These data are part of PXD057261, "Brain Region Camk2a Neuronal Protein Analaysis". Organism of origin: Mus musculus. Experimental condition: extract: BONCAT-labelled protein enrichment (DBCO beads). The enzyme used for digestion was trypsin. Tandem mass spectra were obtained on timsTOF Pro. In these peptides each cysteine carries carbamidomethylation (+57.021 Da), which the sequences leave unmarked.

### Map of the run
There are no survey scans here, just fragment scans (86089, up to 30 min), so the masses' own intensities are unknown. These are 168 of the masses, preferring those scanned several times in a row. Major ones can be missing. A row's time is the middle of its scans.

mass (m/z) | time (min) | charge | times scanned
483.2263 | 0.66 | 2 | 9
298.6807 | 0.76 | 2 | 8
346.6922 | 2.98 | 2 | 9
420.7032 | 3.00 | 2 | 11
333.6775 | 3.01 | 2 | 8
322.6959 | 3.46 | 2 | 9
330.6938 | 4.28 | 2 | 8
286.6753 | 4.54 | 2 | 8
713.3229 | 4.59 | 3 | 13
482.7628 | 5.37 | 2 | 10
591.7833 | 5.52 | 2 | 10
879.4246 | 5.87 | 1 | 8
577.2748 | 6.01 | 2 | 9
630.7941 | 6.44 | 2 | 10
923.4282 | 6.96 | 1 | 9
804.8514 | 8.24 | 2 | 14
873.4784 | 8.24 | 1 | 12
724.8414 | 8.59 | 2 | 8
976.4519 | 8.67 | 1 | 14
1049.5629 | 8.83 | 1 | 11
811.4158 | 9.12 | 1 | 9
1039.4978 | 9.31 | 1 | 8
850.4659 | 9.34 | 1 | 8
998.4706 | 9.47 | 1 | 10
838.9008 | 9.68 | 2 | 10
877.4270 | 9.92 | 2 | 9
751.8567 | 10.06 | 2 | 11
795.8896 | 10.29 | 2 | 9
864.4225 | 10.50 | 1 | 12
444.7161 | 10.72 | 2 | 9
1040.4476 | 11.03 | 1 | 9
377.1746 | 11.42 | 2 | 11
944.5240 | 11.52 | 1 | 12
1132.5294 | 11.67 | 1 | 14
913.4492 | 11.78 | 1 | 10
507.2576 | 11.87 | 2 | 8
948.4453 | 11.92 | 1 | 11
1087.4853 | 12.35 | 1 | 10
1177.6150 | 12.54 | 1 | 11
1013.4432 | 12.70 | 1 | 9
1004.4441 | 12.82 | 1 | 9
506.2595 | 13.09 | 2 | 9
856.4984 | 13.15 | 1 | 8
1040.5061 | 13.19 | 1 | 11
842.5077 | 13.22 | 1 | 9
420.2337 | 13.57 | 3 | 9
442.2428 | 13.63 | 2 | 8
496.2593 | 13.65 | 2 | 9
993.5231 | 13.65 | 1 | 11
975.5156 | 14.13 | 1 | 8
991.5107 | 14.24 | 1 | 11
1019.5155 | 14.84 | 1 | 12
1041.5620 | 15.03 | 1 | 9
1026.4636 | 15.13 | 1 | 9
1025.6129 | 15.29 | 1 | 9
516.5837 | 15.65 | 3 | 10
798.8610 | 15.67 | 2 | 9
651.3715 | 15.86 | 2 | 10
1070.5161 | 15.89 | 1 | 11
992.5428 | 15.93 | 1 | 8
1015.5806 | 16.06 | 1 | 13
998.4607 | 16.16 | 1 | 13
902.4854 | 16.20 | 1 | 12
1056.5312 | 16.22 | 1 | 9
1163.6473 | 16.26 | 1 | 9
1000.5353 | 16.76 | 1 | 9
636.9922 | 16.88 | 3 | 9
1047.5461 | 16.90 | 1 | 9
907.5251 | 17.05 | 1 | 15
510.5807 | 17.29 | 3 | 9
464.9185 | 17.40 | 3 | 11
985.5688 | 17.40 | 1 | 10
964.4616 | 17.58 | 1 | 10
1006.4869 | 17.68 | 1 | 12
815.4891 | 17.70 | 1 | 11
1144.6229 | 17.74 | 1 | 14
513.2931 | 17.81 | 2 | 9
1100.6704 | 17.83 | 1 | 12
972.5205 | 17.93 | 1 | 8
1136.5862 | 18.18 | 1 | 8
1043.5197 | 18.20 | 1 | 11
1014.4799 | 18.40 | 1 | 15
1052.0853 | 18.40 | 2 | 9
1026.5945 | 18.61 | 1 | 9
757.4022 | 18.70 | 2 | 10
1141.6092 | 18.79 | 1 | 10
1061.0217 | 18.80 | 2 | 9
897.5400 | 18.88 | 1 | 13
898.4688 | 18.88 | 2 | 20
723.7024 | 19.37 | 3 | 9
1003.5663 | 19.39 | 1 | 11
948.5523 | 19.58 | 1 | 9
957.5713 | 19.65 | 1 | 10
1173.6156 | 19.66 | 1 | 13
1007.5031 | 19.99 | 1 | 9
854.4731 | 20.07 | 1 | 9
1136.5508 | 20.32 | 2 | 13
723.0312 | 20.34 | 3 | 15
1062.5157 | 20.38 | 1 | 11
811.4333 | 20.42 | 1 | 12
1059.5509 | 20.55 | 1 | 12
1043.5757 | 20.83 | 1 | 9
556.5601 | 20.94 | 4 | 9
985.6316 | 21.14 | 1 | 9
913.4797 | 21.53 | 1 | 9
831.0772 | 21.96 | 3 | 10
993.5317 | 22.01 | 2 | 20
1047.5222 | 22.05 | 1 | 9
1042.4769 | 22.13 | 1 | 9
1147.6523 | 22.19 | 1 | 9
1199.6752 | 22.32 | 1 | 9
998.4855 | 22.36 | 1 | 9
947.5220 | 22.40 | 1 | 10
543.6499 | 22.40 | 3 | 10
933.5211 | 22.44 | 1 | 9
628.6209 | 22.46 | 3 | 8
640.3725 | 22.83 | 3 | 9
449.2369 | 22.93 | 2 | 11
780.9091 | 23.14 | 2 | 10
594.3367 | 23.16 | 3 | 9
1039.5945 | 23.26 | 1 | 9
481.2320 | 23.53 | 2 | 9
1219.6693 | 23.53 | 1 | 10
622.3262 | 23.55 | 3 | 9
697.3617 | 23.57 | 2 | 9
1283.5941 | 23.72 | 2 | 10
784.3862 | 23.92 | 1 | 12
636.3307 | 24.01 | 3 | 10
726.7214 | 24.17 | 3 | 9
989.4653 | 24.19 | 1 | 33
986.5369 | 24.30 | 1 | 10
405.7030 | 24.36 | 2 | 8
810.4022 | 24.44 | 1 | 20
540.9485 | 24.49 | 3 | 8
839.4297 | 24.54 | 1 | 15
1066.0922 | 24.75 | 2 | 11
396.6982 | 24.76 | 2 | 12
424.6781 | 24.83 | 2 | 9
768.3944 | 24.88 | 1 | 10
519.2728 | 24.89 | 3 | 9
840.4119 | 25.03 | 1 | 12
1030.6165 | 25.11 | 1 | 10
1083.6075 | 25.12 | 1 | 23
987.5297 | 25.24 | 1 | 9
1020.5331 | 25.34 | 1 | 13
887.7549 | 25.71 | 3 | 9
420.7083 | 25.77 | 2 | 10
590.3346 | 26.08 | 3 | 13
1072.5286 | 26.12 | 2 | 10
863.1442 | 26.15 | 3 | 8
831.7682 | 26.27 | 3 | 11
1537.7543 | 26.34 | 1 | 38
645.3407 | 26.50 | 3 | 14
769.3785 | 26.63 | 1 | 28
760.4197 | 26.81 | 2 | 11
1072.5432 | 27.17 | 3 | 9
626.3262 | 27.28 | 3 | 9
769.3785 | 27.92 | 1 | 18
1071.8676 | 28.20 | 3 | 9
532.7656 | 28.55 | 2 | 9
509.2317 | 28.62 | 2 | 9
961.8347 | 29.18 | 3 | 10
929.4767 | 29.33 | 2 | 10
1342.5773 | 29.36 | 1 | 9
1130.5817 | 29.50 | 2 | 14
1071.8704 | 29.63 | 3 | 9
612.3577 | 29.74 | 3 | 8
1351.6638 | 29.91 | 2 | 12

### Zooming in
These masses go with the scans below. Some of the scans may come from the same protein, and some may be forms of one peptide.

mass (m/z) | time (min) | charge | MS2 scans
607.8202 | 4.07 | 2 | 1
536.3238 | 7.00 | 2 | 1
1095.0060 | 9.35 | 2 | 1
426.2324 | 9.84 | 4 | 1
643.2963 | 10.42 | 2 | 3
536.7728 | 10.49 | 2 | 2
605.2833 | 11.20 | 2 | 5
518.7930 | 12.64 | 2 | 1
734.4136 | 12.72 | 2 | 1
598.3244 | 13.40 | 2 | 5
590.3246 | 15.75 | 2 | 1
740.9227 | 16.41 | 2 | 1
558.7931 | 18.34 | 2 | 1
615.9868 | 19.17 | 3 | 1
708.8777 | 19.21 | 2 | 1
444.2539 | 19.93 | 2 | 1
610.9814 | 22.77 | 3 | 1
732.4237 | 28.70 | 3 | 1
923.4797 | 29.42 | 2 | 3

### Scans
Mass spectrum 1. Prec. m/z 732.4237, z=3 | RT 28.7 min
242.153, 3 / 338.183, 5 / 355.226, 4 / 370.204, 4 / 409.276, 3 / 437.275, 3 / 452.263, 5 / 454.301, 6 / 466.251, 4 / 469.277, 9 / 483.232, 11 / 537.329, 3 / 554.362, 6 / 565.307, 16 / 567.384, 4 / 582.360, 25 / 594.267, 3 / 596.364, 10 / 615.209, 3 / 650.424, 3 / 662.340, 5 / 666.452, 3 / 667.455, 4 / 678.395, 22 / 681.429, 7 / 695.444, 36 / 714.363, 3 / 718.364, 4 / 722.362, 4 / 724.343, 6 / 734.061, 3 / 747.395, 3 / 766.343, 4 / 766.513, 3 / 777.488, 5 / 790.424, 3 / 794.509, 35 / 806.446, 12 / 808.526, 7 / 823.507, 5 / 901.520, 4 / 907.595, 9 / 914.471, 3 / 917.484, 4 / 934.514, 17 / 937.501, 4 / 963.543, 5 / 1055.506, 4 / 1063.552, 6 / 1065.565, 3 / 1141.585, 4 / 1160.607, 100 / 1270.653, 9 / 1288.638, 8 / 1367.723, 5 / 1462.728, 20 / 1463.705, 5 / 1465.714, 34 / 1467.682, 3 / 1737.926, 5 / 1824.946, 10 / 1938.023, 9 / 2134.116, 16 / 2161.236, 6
Call: VLQQLLVLQPEQQLNIYR
How sure: near certain, 99%
Peaks accounted for: 338.183: y2; 454.301: internal-QLLV; 469.277: b4; 554.362: a5; 565.307: y4; 582.360: b5; 678.395: y5; 695.444: b6; 766.513: a7; 777.488: b7-NH3; 794.509: b7; 806.446: y6; 907.595: b8; 917.484: y7-NH3; 934.514: y7; 1063.552: y8; 1160.607: y9; 1270.653: y10-H2O

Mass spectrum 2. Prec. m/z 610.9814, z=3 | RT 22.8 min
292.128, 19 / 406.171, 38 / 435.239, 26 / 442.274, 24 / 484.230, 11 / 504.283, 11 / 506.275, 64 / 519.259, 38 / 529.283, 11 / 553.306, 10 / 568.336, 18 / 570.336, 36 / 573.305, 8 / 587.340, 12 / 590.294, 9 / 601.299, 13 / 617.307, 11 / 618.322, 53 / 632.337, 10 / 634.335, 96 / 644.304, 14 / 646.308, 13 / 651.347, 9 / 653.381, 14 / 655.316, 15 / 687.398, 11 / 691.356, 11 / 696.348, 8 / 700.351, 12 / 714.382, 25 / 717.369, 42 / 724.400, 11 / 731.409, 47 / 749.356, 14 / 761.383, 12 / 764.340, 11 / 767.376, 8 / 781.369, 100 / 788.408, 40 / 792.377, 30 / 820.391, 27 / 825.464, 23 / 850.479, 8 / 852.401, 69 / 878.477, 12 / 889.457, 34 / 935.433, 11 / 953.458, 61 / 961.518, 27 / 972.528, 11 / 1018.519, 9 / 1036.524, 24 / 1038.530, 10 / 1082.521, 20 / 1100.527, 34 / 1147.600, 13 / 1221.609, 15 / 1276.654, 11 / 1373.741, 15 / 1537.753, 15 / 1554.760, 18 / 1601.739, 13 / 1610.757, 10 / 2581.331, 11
Call: LVYQNIFTAM(ox)QAM(ox)IR
How sure: near certain, 99%
Peaks accounted for: 292.128: internal-YQ; 406.171: internal-YQN; 435.239: y3; 442.274: y4-CH4SO; 504.283: b4; 506.275: y4; 519.259: internal-YQNI; 570.336: y5-CH4SO; 601.299: b5-NH3; 617.307: y5-NH3; 618.322: b5; 634.335: y5; 714.382: b6-NH3; 717.369: y6-CH4SO; 731.409: b6; 764.340: y6-NH3; 781.369: y6; 788.408: y7-CH4SO; 850.479: a7; 852.401: y7; 878.477: b7; 889.457: y8-CH4SO; 953.458: y8; 961.518: b8-H2O; 1036.524: y9-CH4SO; 1082.521: y9-H2O; 1100.527: y9; 1601.739: y13-NH3

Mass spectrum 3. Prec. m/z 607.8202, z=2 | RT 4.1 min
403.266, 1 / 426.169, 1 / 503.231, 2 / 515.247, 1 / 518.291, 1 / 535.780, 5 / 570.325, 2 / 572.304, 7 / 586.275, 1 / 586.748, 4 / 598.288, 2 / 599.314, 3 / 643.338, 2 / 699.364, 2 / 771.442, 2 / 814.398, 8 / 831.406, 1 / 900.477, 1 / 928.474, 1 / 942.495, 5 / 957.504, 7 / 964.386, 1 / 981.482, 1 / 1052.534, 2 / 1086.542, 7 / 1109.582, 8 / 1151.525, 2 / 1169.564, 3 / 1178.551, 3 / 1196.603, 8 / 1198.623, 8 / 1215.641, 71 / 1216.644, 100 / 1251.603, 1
Call: KEGEAKPGPSSK
How sure: very likely, 90%
Peaks accounted for: 515.247: b5; 572.304: y6; 599.314: precursor-NH3(2+); 643.338: b6; 771.442: y8; 900.477: y9; 957.504: y10; 981.482: b10; 1086.542: y11

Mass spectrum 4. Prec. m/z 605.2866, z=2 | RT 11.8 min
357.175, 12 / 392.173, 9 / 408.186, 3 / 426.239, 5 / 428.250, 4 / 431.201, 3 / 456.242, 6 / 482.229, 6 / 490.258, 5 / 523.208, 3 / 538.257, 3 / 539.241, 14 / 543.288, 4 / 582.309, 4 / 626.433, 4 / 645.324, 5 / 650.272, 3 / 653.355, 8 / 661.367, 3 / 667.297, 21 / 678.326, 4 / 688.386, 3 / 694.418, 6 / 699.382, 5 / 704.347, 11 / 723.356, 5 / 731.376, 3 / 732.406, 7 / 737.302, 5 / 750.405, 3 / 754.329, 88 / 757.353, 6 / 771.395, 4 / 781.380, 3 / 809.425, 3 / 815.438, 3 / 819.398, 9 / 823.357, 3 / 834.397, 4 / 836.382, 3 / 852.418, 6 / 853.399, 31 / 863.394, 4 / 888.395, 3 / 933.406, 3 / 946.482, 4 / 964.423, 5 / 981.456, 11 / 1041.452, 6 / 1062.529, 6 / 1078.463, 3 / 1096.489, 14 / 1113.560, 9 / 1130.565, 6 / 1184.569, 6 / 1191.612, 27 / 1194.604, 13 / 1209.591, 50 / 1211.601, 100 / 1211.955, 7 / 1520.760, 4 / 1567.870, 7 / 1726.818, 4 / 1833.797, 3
Call: LDQVSQFGCR
How sure: near certain, 99%
Peaks accounted for: 357.175: b3; 392.173: y3; 428.250: a4; 456.242: b4; 482.229: y8-H2O(2+); 539.241: y4; 543.288: b5; 650.272: y5-NH3; 667.297: y5; 737.302: y6-NH3; 754.329: y6; 836.382: y7-NH3; 853.399: y7; 964.423: y8-NH3; 981.456: y8; 1078.463: y9-H2O; 1096.489: y9

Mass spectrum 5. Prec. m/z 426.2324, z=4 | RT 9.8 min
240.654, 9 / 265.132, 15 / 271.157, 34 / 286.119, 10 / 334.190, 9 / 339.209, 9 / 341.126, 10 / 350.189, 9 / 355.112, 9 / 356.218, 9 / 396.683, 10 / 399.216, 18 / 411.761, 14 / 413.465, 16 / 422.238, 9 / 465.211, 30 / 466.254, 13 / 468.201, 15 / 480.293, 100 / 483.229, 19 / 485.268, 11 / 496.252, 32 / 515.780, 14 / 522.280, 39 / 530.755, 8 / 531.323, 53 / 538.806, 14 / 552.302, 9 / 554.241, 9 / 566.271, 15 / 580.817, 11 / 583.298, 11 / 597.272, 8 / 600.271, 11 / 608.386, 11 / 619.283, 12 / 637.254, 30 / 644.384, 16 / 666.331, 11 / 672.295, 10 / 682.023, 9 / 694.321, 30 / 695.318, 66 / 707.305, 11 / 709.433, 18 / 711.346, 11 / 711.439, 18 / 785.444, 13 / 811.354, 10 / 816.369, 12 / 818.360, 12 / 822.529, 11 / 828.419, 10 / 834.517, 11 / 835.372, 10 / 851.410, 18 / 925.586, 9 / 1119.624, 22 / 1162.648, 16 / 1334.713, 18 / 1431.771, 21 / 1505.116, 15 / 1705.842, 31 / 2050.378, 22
Call: unassigned

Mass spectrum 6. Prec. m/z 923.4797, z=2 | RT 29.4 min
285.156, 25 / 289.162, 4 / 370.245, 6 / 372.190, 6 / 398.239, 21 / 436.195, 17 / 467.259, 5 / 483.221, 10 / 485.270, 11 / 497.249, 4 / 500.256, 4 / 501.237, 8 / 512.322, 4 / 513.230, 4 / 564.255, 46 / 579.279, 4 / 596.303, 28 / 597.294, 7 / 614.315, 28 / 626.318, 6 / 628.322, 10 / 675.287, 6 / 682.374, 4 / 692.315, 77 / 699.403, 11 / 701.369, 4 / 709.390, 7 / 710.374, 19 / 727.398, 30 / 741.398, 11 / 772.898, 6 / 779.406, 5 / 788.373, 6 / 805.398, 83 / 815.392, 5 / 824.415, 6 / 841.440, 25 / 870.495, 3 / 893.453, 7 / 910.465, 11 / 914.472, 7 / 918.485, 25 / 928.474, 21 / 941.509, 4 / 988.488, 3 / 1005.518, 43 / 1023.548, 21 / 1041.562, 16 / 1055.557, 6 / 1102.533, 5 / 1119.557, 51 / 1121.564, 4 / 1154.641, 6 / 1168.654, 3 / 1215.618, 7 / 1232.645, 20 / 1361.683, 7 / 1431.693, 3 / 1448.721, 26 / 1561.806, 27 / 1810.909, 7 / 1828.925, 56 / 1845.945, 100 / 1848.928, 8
Call: ANVISELNSILQQM(ox)NR
How sure: near certain, 99%
Peaks accounted for: 285.156: b3; 289.162: y2; 370.245: a4; 398.239: b4; 436.195: y3; 467.259: b5-H2O; 485.270: b5; 500.256: y4-CH4SO; 564.255: y4; 596.303: b6-H2O; 597.294: b6-NH3; 614.315: b6; 675.287: y5-NH3; 692.315: y5; 699.403: a7; 709.390: b7-H2O; 710.374: b7-NH3; 727.398: b7; 741.398: y6-CH4SO; 772.898: y13-NH3(2+); 788.373: y6-NH3; 805.398: y6; 824.415: b8-NH3; 841.440: b8; 910.465: b9-H2O; 914.472: precursor-H2O(2+); 918.485: y7; 928.474: b9; 988.488: y8-NH3; 1005.518: y8; 1023.548: b10-H2O; 1041.562: b10; 1055.557: y9-CH4SO; 1102.533: y9-NH3; 1119.557: y9; 1154.641: b11; 1215.618: y10-NH3; 1232.645: y10; 1361.683: y11; 1431.693: y12-NH3; 1448.721: y12; 1561.806: y13; 1845.945: precursor

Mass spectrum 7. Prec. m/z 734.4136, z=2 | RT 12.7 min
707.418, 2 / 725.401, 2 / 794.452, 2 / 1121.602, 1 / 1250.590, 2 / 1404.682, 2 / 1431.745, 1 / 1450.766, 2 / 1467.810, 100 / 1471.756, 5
Call: RAPSPVVSPTELSK
How sure: toss-up, 60%
Peaks accounted for: 707.418: b7; 725.401: precursor-H2O(2+); 794.452: b8; 1121.602: b11; 1467.810: precursor

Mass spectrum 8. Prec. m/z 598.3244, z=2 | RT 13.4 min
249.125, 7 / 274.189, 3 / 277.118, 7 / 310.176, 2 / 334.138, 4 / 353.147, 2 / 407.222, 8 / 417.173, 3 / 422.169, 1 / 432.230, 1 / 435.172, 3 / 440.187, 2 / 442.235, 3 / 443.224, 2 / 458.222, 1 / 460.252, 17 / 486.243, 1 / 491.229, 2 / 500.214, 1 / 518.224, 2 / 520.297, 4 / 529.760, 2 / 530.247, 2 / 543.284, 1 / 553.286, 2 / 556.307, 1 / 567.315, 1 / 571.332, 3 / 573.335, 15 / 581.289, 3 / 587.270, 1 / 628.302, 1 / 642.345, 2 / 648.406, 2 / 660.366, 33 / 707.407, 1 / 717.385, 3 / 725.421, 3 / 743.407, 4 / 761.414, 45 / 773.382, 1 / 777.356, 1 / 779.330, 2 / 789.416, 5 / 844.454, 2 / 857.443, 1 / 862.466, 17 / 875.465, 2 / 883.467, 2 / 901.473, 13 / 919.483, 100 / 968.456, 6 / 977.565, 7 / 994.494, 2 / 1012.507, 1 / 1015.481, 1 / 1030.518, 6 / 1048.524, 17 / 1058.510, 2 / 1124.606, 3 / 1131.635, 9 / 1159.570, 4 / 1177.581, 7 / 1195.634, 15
Call: AM(ox)DTLKIPYK
How sure: very likely, 90%
Peaks accounted for: 310.176: y2; 648.406: y5; 725.421: b7-CH4SO; 789.416: b7; 977.565: y8; 1124.606: y9; 1195.634: precursor

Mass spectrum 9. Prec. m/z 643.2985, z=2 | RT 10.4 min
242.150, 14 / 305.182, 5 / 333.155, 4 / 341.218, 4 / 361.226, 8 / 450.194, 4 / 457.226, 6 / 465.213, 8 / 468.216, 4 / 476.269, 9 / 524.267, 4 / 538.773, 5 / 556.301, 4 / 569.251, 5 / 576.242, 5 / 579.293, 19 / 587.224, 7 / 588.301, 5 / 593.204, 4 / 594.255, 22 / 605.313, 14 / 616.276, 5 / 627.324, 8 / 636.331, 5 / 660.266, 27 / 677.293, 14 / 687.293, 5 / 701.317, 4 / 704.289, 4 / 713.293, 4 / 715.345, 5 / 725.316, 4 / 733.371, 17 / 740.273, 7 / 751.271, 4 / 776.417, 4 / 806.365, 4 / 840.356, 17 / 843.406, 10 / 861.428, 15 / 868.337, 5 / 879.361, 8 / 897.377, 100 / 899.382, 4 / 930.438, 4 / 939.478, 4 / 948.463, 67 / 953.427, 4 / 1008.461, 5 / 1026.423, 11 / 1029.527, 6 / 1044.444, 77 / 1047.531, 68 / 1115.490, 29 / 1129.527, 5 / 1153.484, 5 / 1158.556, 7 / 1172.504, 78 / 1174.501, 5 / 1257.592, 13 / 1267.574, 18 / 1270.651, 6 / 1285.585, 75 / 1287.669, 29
Call: IGAVGYMECSAK
How sure: likely, 75%
Peaks accounted for: 242.150: b3; 305.182: y3; 341.218: b4; 465.213: y4; 576.242: y5-H2O; 594.255: y5; 1044.444: y9; 1115.490: y10; 1172.504: y11; 1285.585: precursor

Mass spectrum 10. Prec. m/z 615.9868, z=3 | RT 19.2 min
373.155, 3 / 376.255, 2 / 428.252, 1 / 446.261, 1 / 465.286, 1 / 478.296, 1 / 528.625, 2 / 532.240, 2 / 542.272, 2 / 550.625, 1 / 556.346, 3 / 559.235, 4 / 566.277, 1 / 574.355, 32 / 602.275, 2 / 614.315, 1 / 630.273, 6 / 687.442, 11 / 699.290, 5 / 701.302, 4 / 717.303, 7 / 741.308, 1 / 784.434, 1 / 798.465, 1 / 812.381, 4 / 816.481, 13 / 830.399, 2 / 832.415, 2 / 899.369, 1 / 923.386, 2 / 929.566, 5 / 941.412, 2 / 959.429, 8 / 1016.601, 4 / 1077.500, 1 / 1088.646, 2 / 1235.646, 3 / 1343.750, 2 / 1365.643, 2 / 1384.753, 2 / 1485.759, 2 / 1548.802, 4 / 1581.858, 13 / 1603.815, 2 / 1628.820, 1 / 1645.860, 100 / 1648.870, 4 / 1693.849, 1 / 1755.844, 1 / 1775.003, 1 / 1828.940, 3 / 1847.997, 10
Call: AEPM(ox)QWASLELPTTKK
How sure: near certain, 99%
Peaks accounted for: 373.155: internal-PM(ox)Q; 376.255: y3; 428.252: internal-PTTK; 465.286: y8(2+); 556.346: y5-H2O; 559.235: internal-PM(ox)QW; 574.355: y5; 630.273: internal-PM(ox)QWA; 687.442: y6; 717.303: internal-PM(ox)QWAS; 741.308: b6-H2O; 798.465: y7-H2O; 816.481: y7; 899.369: b8-H2O; 929.566: y8; 1016.601: y9; 1384.753: y12-NH3; 1548.802: y13; 1581.858: y14-CH4SO; 1628.820: y14-NH3; 1645.860: y14

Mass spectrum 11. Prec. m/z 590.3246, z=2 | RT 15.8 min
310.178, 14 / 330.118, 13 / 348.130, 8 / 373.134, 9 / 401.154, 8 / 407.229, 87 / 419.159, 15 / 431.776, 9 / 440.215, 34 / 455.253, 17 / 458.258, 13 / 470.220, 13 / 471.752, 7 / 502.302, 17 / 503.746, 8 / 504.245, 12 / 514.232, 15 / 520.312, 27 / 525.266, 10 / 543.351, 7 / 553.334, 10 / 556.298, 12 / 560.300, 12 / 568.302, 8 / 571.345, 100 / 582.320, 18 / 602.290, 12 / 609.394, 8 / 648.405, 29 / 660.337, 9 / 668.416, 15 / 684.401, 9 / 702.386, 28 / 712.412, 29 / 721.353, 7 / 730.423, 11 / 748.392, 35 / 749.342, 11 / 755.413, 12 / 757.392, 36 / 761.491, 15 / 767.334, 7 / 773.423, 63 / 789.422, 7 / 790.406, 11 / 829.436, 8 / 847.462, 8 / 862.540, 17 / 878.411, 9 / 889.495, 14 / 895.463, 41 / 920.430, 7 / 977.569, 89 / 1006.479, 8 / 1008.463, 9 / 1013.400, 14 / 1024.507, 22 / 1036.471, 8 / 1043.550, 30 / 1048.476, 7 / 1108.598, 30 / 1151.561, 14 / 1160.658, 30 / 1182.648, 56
Relative to scan 8, this peptide measures about 16.00 Da lighter. Recurring here: that scan's y2, y5 and y8. Shifted by that mass: scan 8's b7 to 773.423, y9 to 1108.598.
Call: AMDTLKIPYK
How sure: near certain, 99%
Peaks accounted for: 310.178: y2; 401.154: b4-H2O; 407.229: y3; 419.159: b4; 431.776: y7(2+); 458.258: internal-DTLK; 502.302: y4-H2O; 514.232: b5-H2O; 520.312: y4; 648.405: y5; 660.337: b6; 755.413: b7-H2O; 761.491: y6; 773.423: b7; 862.540: y7; 977.569: y8; 1108.598: y9

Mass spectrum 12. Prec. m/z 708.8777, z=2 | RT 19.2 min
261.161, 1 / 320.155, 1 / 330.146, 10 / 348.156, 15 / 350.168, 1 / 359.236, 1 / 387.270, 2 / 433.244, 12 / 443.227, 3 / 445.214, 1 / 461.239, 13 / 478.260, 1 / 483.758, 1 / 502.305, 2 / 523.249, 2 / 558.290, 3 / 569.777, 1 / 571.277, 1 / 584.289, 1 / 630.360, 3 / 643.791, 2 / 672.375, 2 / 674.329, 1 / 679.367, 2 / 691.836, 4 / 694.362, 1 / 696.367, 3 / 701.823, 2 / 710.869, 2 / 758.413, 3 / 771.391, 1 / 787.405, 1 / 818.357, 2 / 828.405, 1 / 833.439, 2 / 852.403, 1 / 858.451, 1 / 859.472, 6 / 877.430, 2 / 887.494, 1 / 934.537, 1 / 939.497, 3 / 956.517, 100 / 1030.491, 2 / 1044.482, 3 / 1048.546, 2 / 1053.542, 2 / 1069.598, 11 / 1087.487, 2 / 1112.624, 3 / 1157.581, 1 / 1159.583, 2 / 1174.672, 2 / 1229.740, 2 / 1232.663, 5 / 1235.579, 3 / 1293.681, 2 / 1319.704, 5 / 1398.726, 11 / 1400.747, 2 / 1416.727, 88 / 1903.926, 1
Call: PSYLPTQQDVLR
How sure: near certain, 99%
Peaks accounted for: 320.155: a3; 330.146: b3-H2O; 348.156: b3; 387.270: y3; 433.244: a4; 443.227: b4-H2O; 461.239: b4; 502.305: y4; 558.290: b5; 630.360: y5; 758.413: y6; 787.405: b7; 859.472: y7; 939.497: y8-NH3; 956.517: y8; 1030.491: b9; 1069.598: y9; 1232.663: y10; 1319.704: y11

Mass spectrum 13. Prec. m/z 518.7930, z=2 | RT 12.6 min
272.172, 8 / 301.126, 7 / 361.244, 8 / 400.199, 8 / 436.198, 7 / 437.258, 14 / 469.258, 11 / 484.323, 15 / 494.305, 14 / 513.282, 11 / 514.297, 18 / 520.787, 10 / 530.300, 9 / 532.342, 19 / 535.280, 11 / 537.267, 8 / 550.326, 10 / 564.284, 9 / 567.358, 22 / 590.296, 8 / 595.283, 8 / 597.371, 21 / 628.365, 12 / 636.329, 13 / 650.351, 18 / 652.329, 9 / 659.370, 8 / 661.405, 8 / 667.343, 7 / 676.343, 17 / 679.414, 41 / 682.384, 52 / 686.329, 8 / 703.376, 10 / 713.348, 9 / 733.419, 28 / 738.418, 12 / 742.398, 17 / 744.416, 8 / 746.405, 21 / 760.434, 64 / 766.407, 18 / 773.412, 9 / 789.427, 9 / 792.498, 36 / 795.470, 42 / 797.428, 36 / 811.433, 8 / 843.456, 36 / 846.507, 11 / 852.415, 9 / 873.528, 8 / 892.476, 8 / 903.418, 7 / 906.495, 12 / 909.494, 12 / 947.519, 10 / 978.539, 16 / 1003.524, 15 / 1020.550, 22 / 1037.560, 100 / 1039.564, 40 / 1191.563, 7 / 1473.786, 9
Call: YIYHVLTK
How sure: likely, 65%
Not ruled out: YLYHVLTK (long shot, 25%)
Leucine and isoleucine cannot be told apart here.
Peaks accounted for (best match): 361.244: y3; 437.258: y7(2+); 597.371: y5; 676.343: b5; 760.434: y6; 789.427: b6

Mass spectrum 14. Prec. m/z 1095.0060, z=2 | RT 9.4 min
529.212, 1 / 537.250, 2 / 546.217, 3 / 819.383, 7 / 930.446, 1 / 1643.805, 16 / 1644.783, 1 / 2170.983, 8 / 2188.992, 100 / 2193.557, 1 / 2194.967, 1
Call: NDTSQPPTLNSSQPANSTDSK
How sure: toss-up, 60%
Peaks accounted for: 537.250: y5; 546.217: b5; 819.383: y8; 1643.805: y16; 2188.992: precursor

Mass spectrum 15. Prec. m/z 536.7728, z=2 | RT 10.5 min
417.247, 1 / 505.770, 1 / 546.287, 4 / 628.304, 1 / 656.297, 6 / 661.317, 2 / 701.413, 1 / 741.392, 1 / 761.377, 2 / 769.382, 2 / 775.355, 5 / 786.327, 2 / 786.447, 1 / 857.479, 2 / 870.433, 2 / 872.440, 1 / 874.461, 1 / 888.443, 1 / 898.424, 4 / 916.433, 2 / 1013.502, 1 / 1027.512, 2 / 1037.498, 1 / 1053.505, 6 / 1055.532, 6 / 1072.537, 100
Call: (fo)-RINDEIER
How sure: very likely, 85%
Peaks accounted for: 417.247: y3; 546.287: y4; 628.304: a5; 656.297: b5; 661.317: y5; 741.392: a6; 769.382: b6; 775.355: y6; 870.433: y7-H2O; 888.443: y7; 898.424: b7; 1072.537: precursor

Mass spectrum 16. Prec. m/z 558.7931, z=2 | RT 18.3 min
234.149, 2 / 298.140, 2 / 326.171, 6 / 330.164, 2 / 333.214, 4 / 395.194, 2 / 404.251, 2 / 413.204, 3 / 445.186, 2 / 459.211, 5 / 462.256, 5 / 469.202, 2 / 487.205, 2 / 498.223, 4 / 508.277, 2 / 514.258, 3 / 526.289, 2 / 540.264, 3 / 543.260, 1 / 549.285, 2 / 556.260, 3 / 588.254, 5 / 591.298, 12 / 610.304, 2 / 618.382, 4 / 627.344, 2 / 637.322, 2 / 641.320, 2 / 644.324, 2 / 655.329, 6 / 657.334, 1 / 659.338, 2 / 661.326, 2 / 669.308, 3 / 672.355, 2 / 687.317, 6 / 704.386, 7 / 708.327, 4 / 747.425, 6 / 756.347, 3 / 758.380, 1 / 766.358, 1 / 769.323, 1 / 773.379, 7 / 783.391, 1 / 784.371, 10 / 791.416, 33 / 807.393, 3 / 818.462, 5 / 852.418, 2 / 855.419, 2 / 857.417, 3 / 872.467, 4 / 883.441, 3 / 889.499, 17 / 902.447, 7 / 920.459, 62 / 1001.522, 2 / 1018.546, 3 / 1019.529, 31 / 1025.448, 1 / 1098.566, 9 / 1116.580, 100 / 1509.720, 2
Call: PVESIEEVSK
How sure: near certain, 99%
Peaks accounted for: 234.149: y2; 326.171: b3; 330.164: internal-ESI; 333.214: y3; 395.194: b4-H2O; 413.204: b4; 459.211: internal-ESIE; 462.256: y4; 508.277: b5-H2O; 526.289: b5; 591.298: y5; 637.322: b6-H2O; 655.329: b6; 704.386: y6; 766.358: b7-H2O; 784.371: b7; 791.416: y7; 883.441: b8; 902.447: y8-H2O; 920.459: y8; 1001.522: y9-H2O; 1019.529: y9; 1116.580: precursor

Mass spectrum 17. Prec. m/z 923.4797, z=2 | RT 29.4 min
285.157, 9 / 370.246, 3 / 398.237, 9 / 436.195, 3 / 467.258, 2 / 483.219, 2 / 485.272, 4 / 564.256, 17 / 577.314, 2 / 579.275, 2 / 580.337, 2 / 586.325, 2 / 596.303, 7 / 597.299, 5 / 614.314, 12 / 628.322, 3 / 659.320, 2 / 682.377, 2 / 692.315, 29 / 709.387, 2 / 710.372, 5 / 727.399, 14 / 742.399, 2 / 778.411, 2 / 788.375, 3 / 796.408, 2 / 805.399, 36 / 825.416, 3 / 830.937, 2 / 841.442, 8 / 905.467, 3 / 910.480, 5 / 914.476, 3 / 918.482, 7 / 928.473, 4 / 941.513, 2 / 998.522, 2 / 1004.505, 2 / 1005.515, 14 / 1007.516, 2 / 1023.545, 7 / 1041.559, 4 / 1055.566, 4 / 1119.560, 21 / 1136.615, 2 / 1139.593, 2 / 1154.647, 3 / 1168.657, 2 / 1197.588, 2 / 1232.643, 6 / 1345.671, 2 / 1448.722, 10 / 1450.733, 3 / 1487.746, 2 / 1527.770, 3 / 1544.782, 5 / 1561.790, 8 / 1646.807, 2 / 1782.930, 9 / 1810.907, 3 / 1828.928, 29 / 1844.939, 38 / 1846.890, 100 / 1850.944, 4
The same precursor as scan 6 and at about the same time. Recurring here: scan 6's y5, y6, y7, y8, y9, y10, y12 and y13.
Call: ANVISELNSILQQM(ox)NR
How sure: near certain, 99%
Peaks accounted for: 285.157: b3; 370.246: a4; 398.237: b4; 436.195: y3; 467.258: b5-H2O; 485.272: b5; 564.256: y4; 596.303: b6-H2O; 614.314: b6; 692.315: y5; 709.387: b7-H2O; 710.372: b7-NH3; 727.399: b7; 788.375: y6-NH3; 805.399: y6; 830.937: y14(2+); 841.442: b8; 914.476: precursor-H2O(2+); 918.482: y7; 928.473: b9; 941.513: y8-CH4SO; 1005.515: y8; 1023.545: b10-H2O; 1041.559: b10; 1055.566: y9-CH4SO; 1119.560: y9; 1154.647: b11; 1232.643: y10; 1448.722: y12; 1544.782: y13-NH3; 1561.790: y13

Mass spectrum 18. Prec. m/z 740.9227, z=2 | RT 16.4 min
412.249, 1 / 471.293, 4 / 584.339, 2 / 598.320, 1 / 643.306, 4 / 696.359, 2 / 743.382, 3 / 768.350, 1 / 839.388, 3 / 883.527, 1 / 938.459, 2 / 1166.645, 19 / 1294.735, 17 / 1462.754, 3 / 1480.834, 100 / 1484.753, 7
Call: SVKPGEGLELPVGAK
How sure: very likely, 90%
Peaks accounted for: 471.293: y5; 598.320: b6; 883.527: y9; 1166.645: y12; 1294.735: y13; 1480.834: precursor

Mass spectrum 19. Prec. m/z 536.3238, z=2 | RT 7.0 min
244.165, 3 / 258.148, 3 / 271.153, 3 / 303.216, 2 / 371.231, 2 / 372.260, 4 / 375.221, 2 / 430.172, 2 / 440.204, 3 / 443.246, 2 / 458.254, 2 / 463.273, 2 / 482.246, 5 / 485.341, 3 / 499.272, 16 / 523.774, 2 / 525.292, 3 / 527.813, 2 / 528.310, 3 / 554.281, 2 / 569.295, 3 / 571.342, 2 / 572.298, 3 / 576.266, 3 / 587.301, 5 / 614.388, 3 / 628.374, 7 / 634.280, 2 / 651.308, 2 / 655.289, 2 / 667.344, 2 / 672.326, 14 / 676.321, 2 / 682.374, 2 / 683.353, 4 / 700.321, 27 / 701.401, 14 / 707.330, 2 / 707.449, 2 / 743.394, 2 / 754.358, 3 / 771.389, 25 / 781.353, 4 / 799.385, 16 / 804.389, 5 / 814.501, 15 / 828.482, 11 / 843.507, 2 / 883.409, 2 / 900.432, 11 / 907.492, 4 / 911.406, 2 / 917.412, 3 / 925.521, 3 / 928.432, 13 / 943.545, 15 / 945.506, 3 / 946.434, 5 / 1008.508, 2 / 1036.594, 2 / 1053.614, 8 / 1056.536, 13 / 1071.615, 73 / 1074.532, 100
Call: KELSELKPK
How sure: near certain, 99%
Peaks accounted for: 244.165: y2; 258.148: b2; 371.231: b3; 372.260: y3; 458.254: b4; 463.273: b8(2+); 485.341: y4; 527.813: precursor-NH3(2+); 569.295: b5-H2O; 587.301: b5; 614.388: y5; 682.374: b6-H2O; 683.353: b6-NH3; 814.501: y7; 828.482: b7; 925.521: b8; 943.545: y8

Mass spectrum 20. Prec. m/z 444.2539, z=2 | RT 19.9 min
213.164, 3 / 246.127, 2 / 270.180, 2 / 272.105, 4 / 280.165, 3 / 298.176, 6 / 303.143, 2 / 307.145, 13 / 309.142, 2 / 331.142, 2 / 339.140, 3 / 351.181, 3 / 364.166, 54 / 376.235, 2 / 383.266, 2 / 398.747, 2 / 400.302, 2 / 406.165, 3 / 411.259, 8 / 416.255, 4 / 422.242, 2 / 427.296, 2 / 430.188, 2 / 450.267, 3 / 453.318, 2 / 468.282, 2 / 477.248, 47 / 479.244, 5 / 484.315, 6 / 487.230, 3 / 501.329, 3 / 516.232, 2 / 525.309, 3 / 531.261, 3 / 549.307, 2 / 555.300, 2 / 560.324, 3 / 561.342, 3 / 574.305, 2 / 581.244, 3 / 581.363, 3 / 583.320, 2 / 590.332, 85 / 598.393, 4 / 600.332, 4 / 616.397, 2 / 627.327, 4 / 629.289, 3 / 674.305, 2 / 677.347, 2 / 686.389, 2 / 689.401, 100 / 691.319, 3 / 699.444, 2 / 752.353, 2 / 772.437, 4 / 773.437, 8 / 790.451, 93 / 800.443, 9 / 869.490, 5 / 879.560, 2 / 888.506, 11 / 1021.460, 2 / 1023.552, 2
Call: PTVLIGCK
How sure: near certain, 99%
Peaks accounted for: 270.180: a3; 280.165: b3-H2O; 298.176: b3; 307.145: y2; 331.142: internal-IGC; 364.166: y3; 383.266: a4; 411.259: b4; 477.248: y4; 581.363: b6; 590.332: y5; 689.401: y6; 772.437: y7-H2O; 790.451: y7

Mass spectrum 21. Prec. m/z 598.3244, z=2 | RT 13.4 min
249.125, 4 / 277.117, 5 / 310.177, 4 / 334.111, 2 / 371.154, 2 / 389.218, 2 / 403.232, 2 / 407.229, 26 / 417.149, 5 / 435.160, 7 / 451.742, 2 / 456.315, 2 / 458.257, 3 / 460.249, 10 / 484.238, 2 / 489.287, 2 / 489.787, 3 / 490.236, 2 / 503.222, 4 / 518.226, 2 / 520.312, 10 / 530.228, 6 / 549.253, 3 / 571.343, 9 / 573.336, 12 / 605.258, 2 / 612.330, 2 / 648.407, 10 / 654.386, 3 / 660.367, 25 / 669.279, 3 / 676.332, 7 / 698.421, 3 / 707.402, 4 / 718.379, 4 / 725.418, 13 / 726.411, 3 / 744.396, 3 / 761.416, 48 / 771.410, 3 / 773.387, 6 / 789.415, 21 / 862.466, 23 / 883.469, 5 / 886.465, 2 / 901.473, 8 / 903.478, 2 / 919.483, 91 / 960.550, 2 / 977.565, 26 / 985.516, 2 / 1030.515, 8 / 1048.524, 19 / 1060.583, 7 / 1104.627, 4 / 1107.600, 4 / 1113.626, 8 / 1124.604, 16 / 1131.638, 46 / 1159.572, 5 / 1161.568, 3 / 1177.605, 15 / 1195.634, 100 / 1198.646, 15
Same precursor as scan 8 and at about the same time. Recurring here: that scan's b7, y2, y5, y8 and y9.
Call: AM(ox)DTLKIPYK
How sure: near certain, 99%
Peaks accounted for: 310.177: y2; 334.111: b3; 371.154: b4-CH4SO; 389.218: y3-H2O; 407.229: y3; 417.149: b4-H2O; 435.160: b4; 456.315: internal-TLKI; 458.257: internal-DTLK; 484.238: b5-CH4SO; 489.287: y8(2+); 520.312: y4; 530.228: b5-H2O; 648.407: y5; 676.332: b6; 725.418: b7-CH4SO; 771.410: b7-H2O; 789.415: b7; 886.465: b8; 960.550: y8-NH3; 977.565: y8; 1124.604: y9; 1195.634: precursor

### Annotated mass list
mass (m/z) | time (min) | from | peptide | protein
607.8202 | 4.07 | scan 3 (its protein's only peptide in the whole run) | KEGEAKPGPSSK | Rnf216 (rests on one peptide)
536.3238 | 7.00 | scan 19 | KELSELKPK | Chordc1
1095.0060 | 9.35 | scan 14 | NDTSQPPTLNSSQPANSTDSK (uncertain) | Shank2, if the peptide is right
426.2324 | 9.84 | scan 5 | no label | -
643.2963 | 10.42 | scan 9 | IGAVGYMECSAK (uncertain) | -
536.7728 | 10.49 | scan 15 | (fo)-RINDEIER | Gnaq
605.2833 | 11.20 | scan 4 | LDQVSQFGCR | Oga
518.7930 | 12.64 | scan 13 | YIYHVLTK (I or L uncertain) | Fam120c (or a close relative)
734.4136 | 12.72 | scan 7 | RAPSPVVSPTELSK (uncertain) | Shank2, if the peptide is right
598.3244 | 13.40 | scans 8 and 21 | AM(ox)DTLKIPYK | Gnaq
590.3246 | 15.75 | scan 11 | AMDTLKIPYK | Gnaq
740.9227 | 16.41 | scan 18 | SVKPGEGLELPVGAK | Shank2
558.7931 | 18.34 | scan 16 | PVESIEEVSK | Oga
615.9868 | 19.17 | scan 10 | AEPM(ox)QWASLELPTTKK | Chordc1
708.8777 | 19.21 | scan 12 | PSYLPTQQDVLR | Gnaq
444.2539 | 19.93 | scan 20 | PTVLIGCK | Rhof
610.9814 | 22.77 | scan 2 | LVYQNIFTAM(ox)QAM(ox)IR | Gnaq (or a close relative)
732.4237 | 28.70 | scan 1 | VLQQLLVLQPEQQLNIYR | Cds1
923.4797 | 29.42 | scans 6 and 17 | ANVISELNSILQQM(ox)NR | Shank2

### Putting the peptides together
- Scans 2, 8, 11, 12, 15 and 21: 4 peptides of Guanine nucleotide-binding protein G(q) subunit alpha (Gnaq, P21279). These scans cover residues 20-27, 78-102 and 170-181 of its 359 residues. 1 of the peptides could also come from a close relative.
- Scans 4 and 16: 2 peptides of Protein O-GlcNAcase (Oga, Q9EQQ9). These scans cover residues 158-167 and 260-269 of its 916 residues.
- Scans 6, 17 and 18: 2 peptides of SH3 and multiple ankyrin repeat domains protein 2 (Shank2, Q80Z38). These scans cover residues 1246-1261 and 1264-1278 of its 1476 residues. Scans 7 and 14 may belong here too.
- Scans 10 and 19: 2 peptides of Cysteine and histidine-rich domain-containing protein 1 (Chordc1, Q9D1P4). These scans cover residues 83-91 and 307-322 of its 331 residues.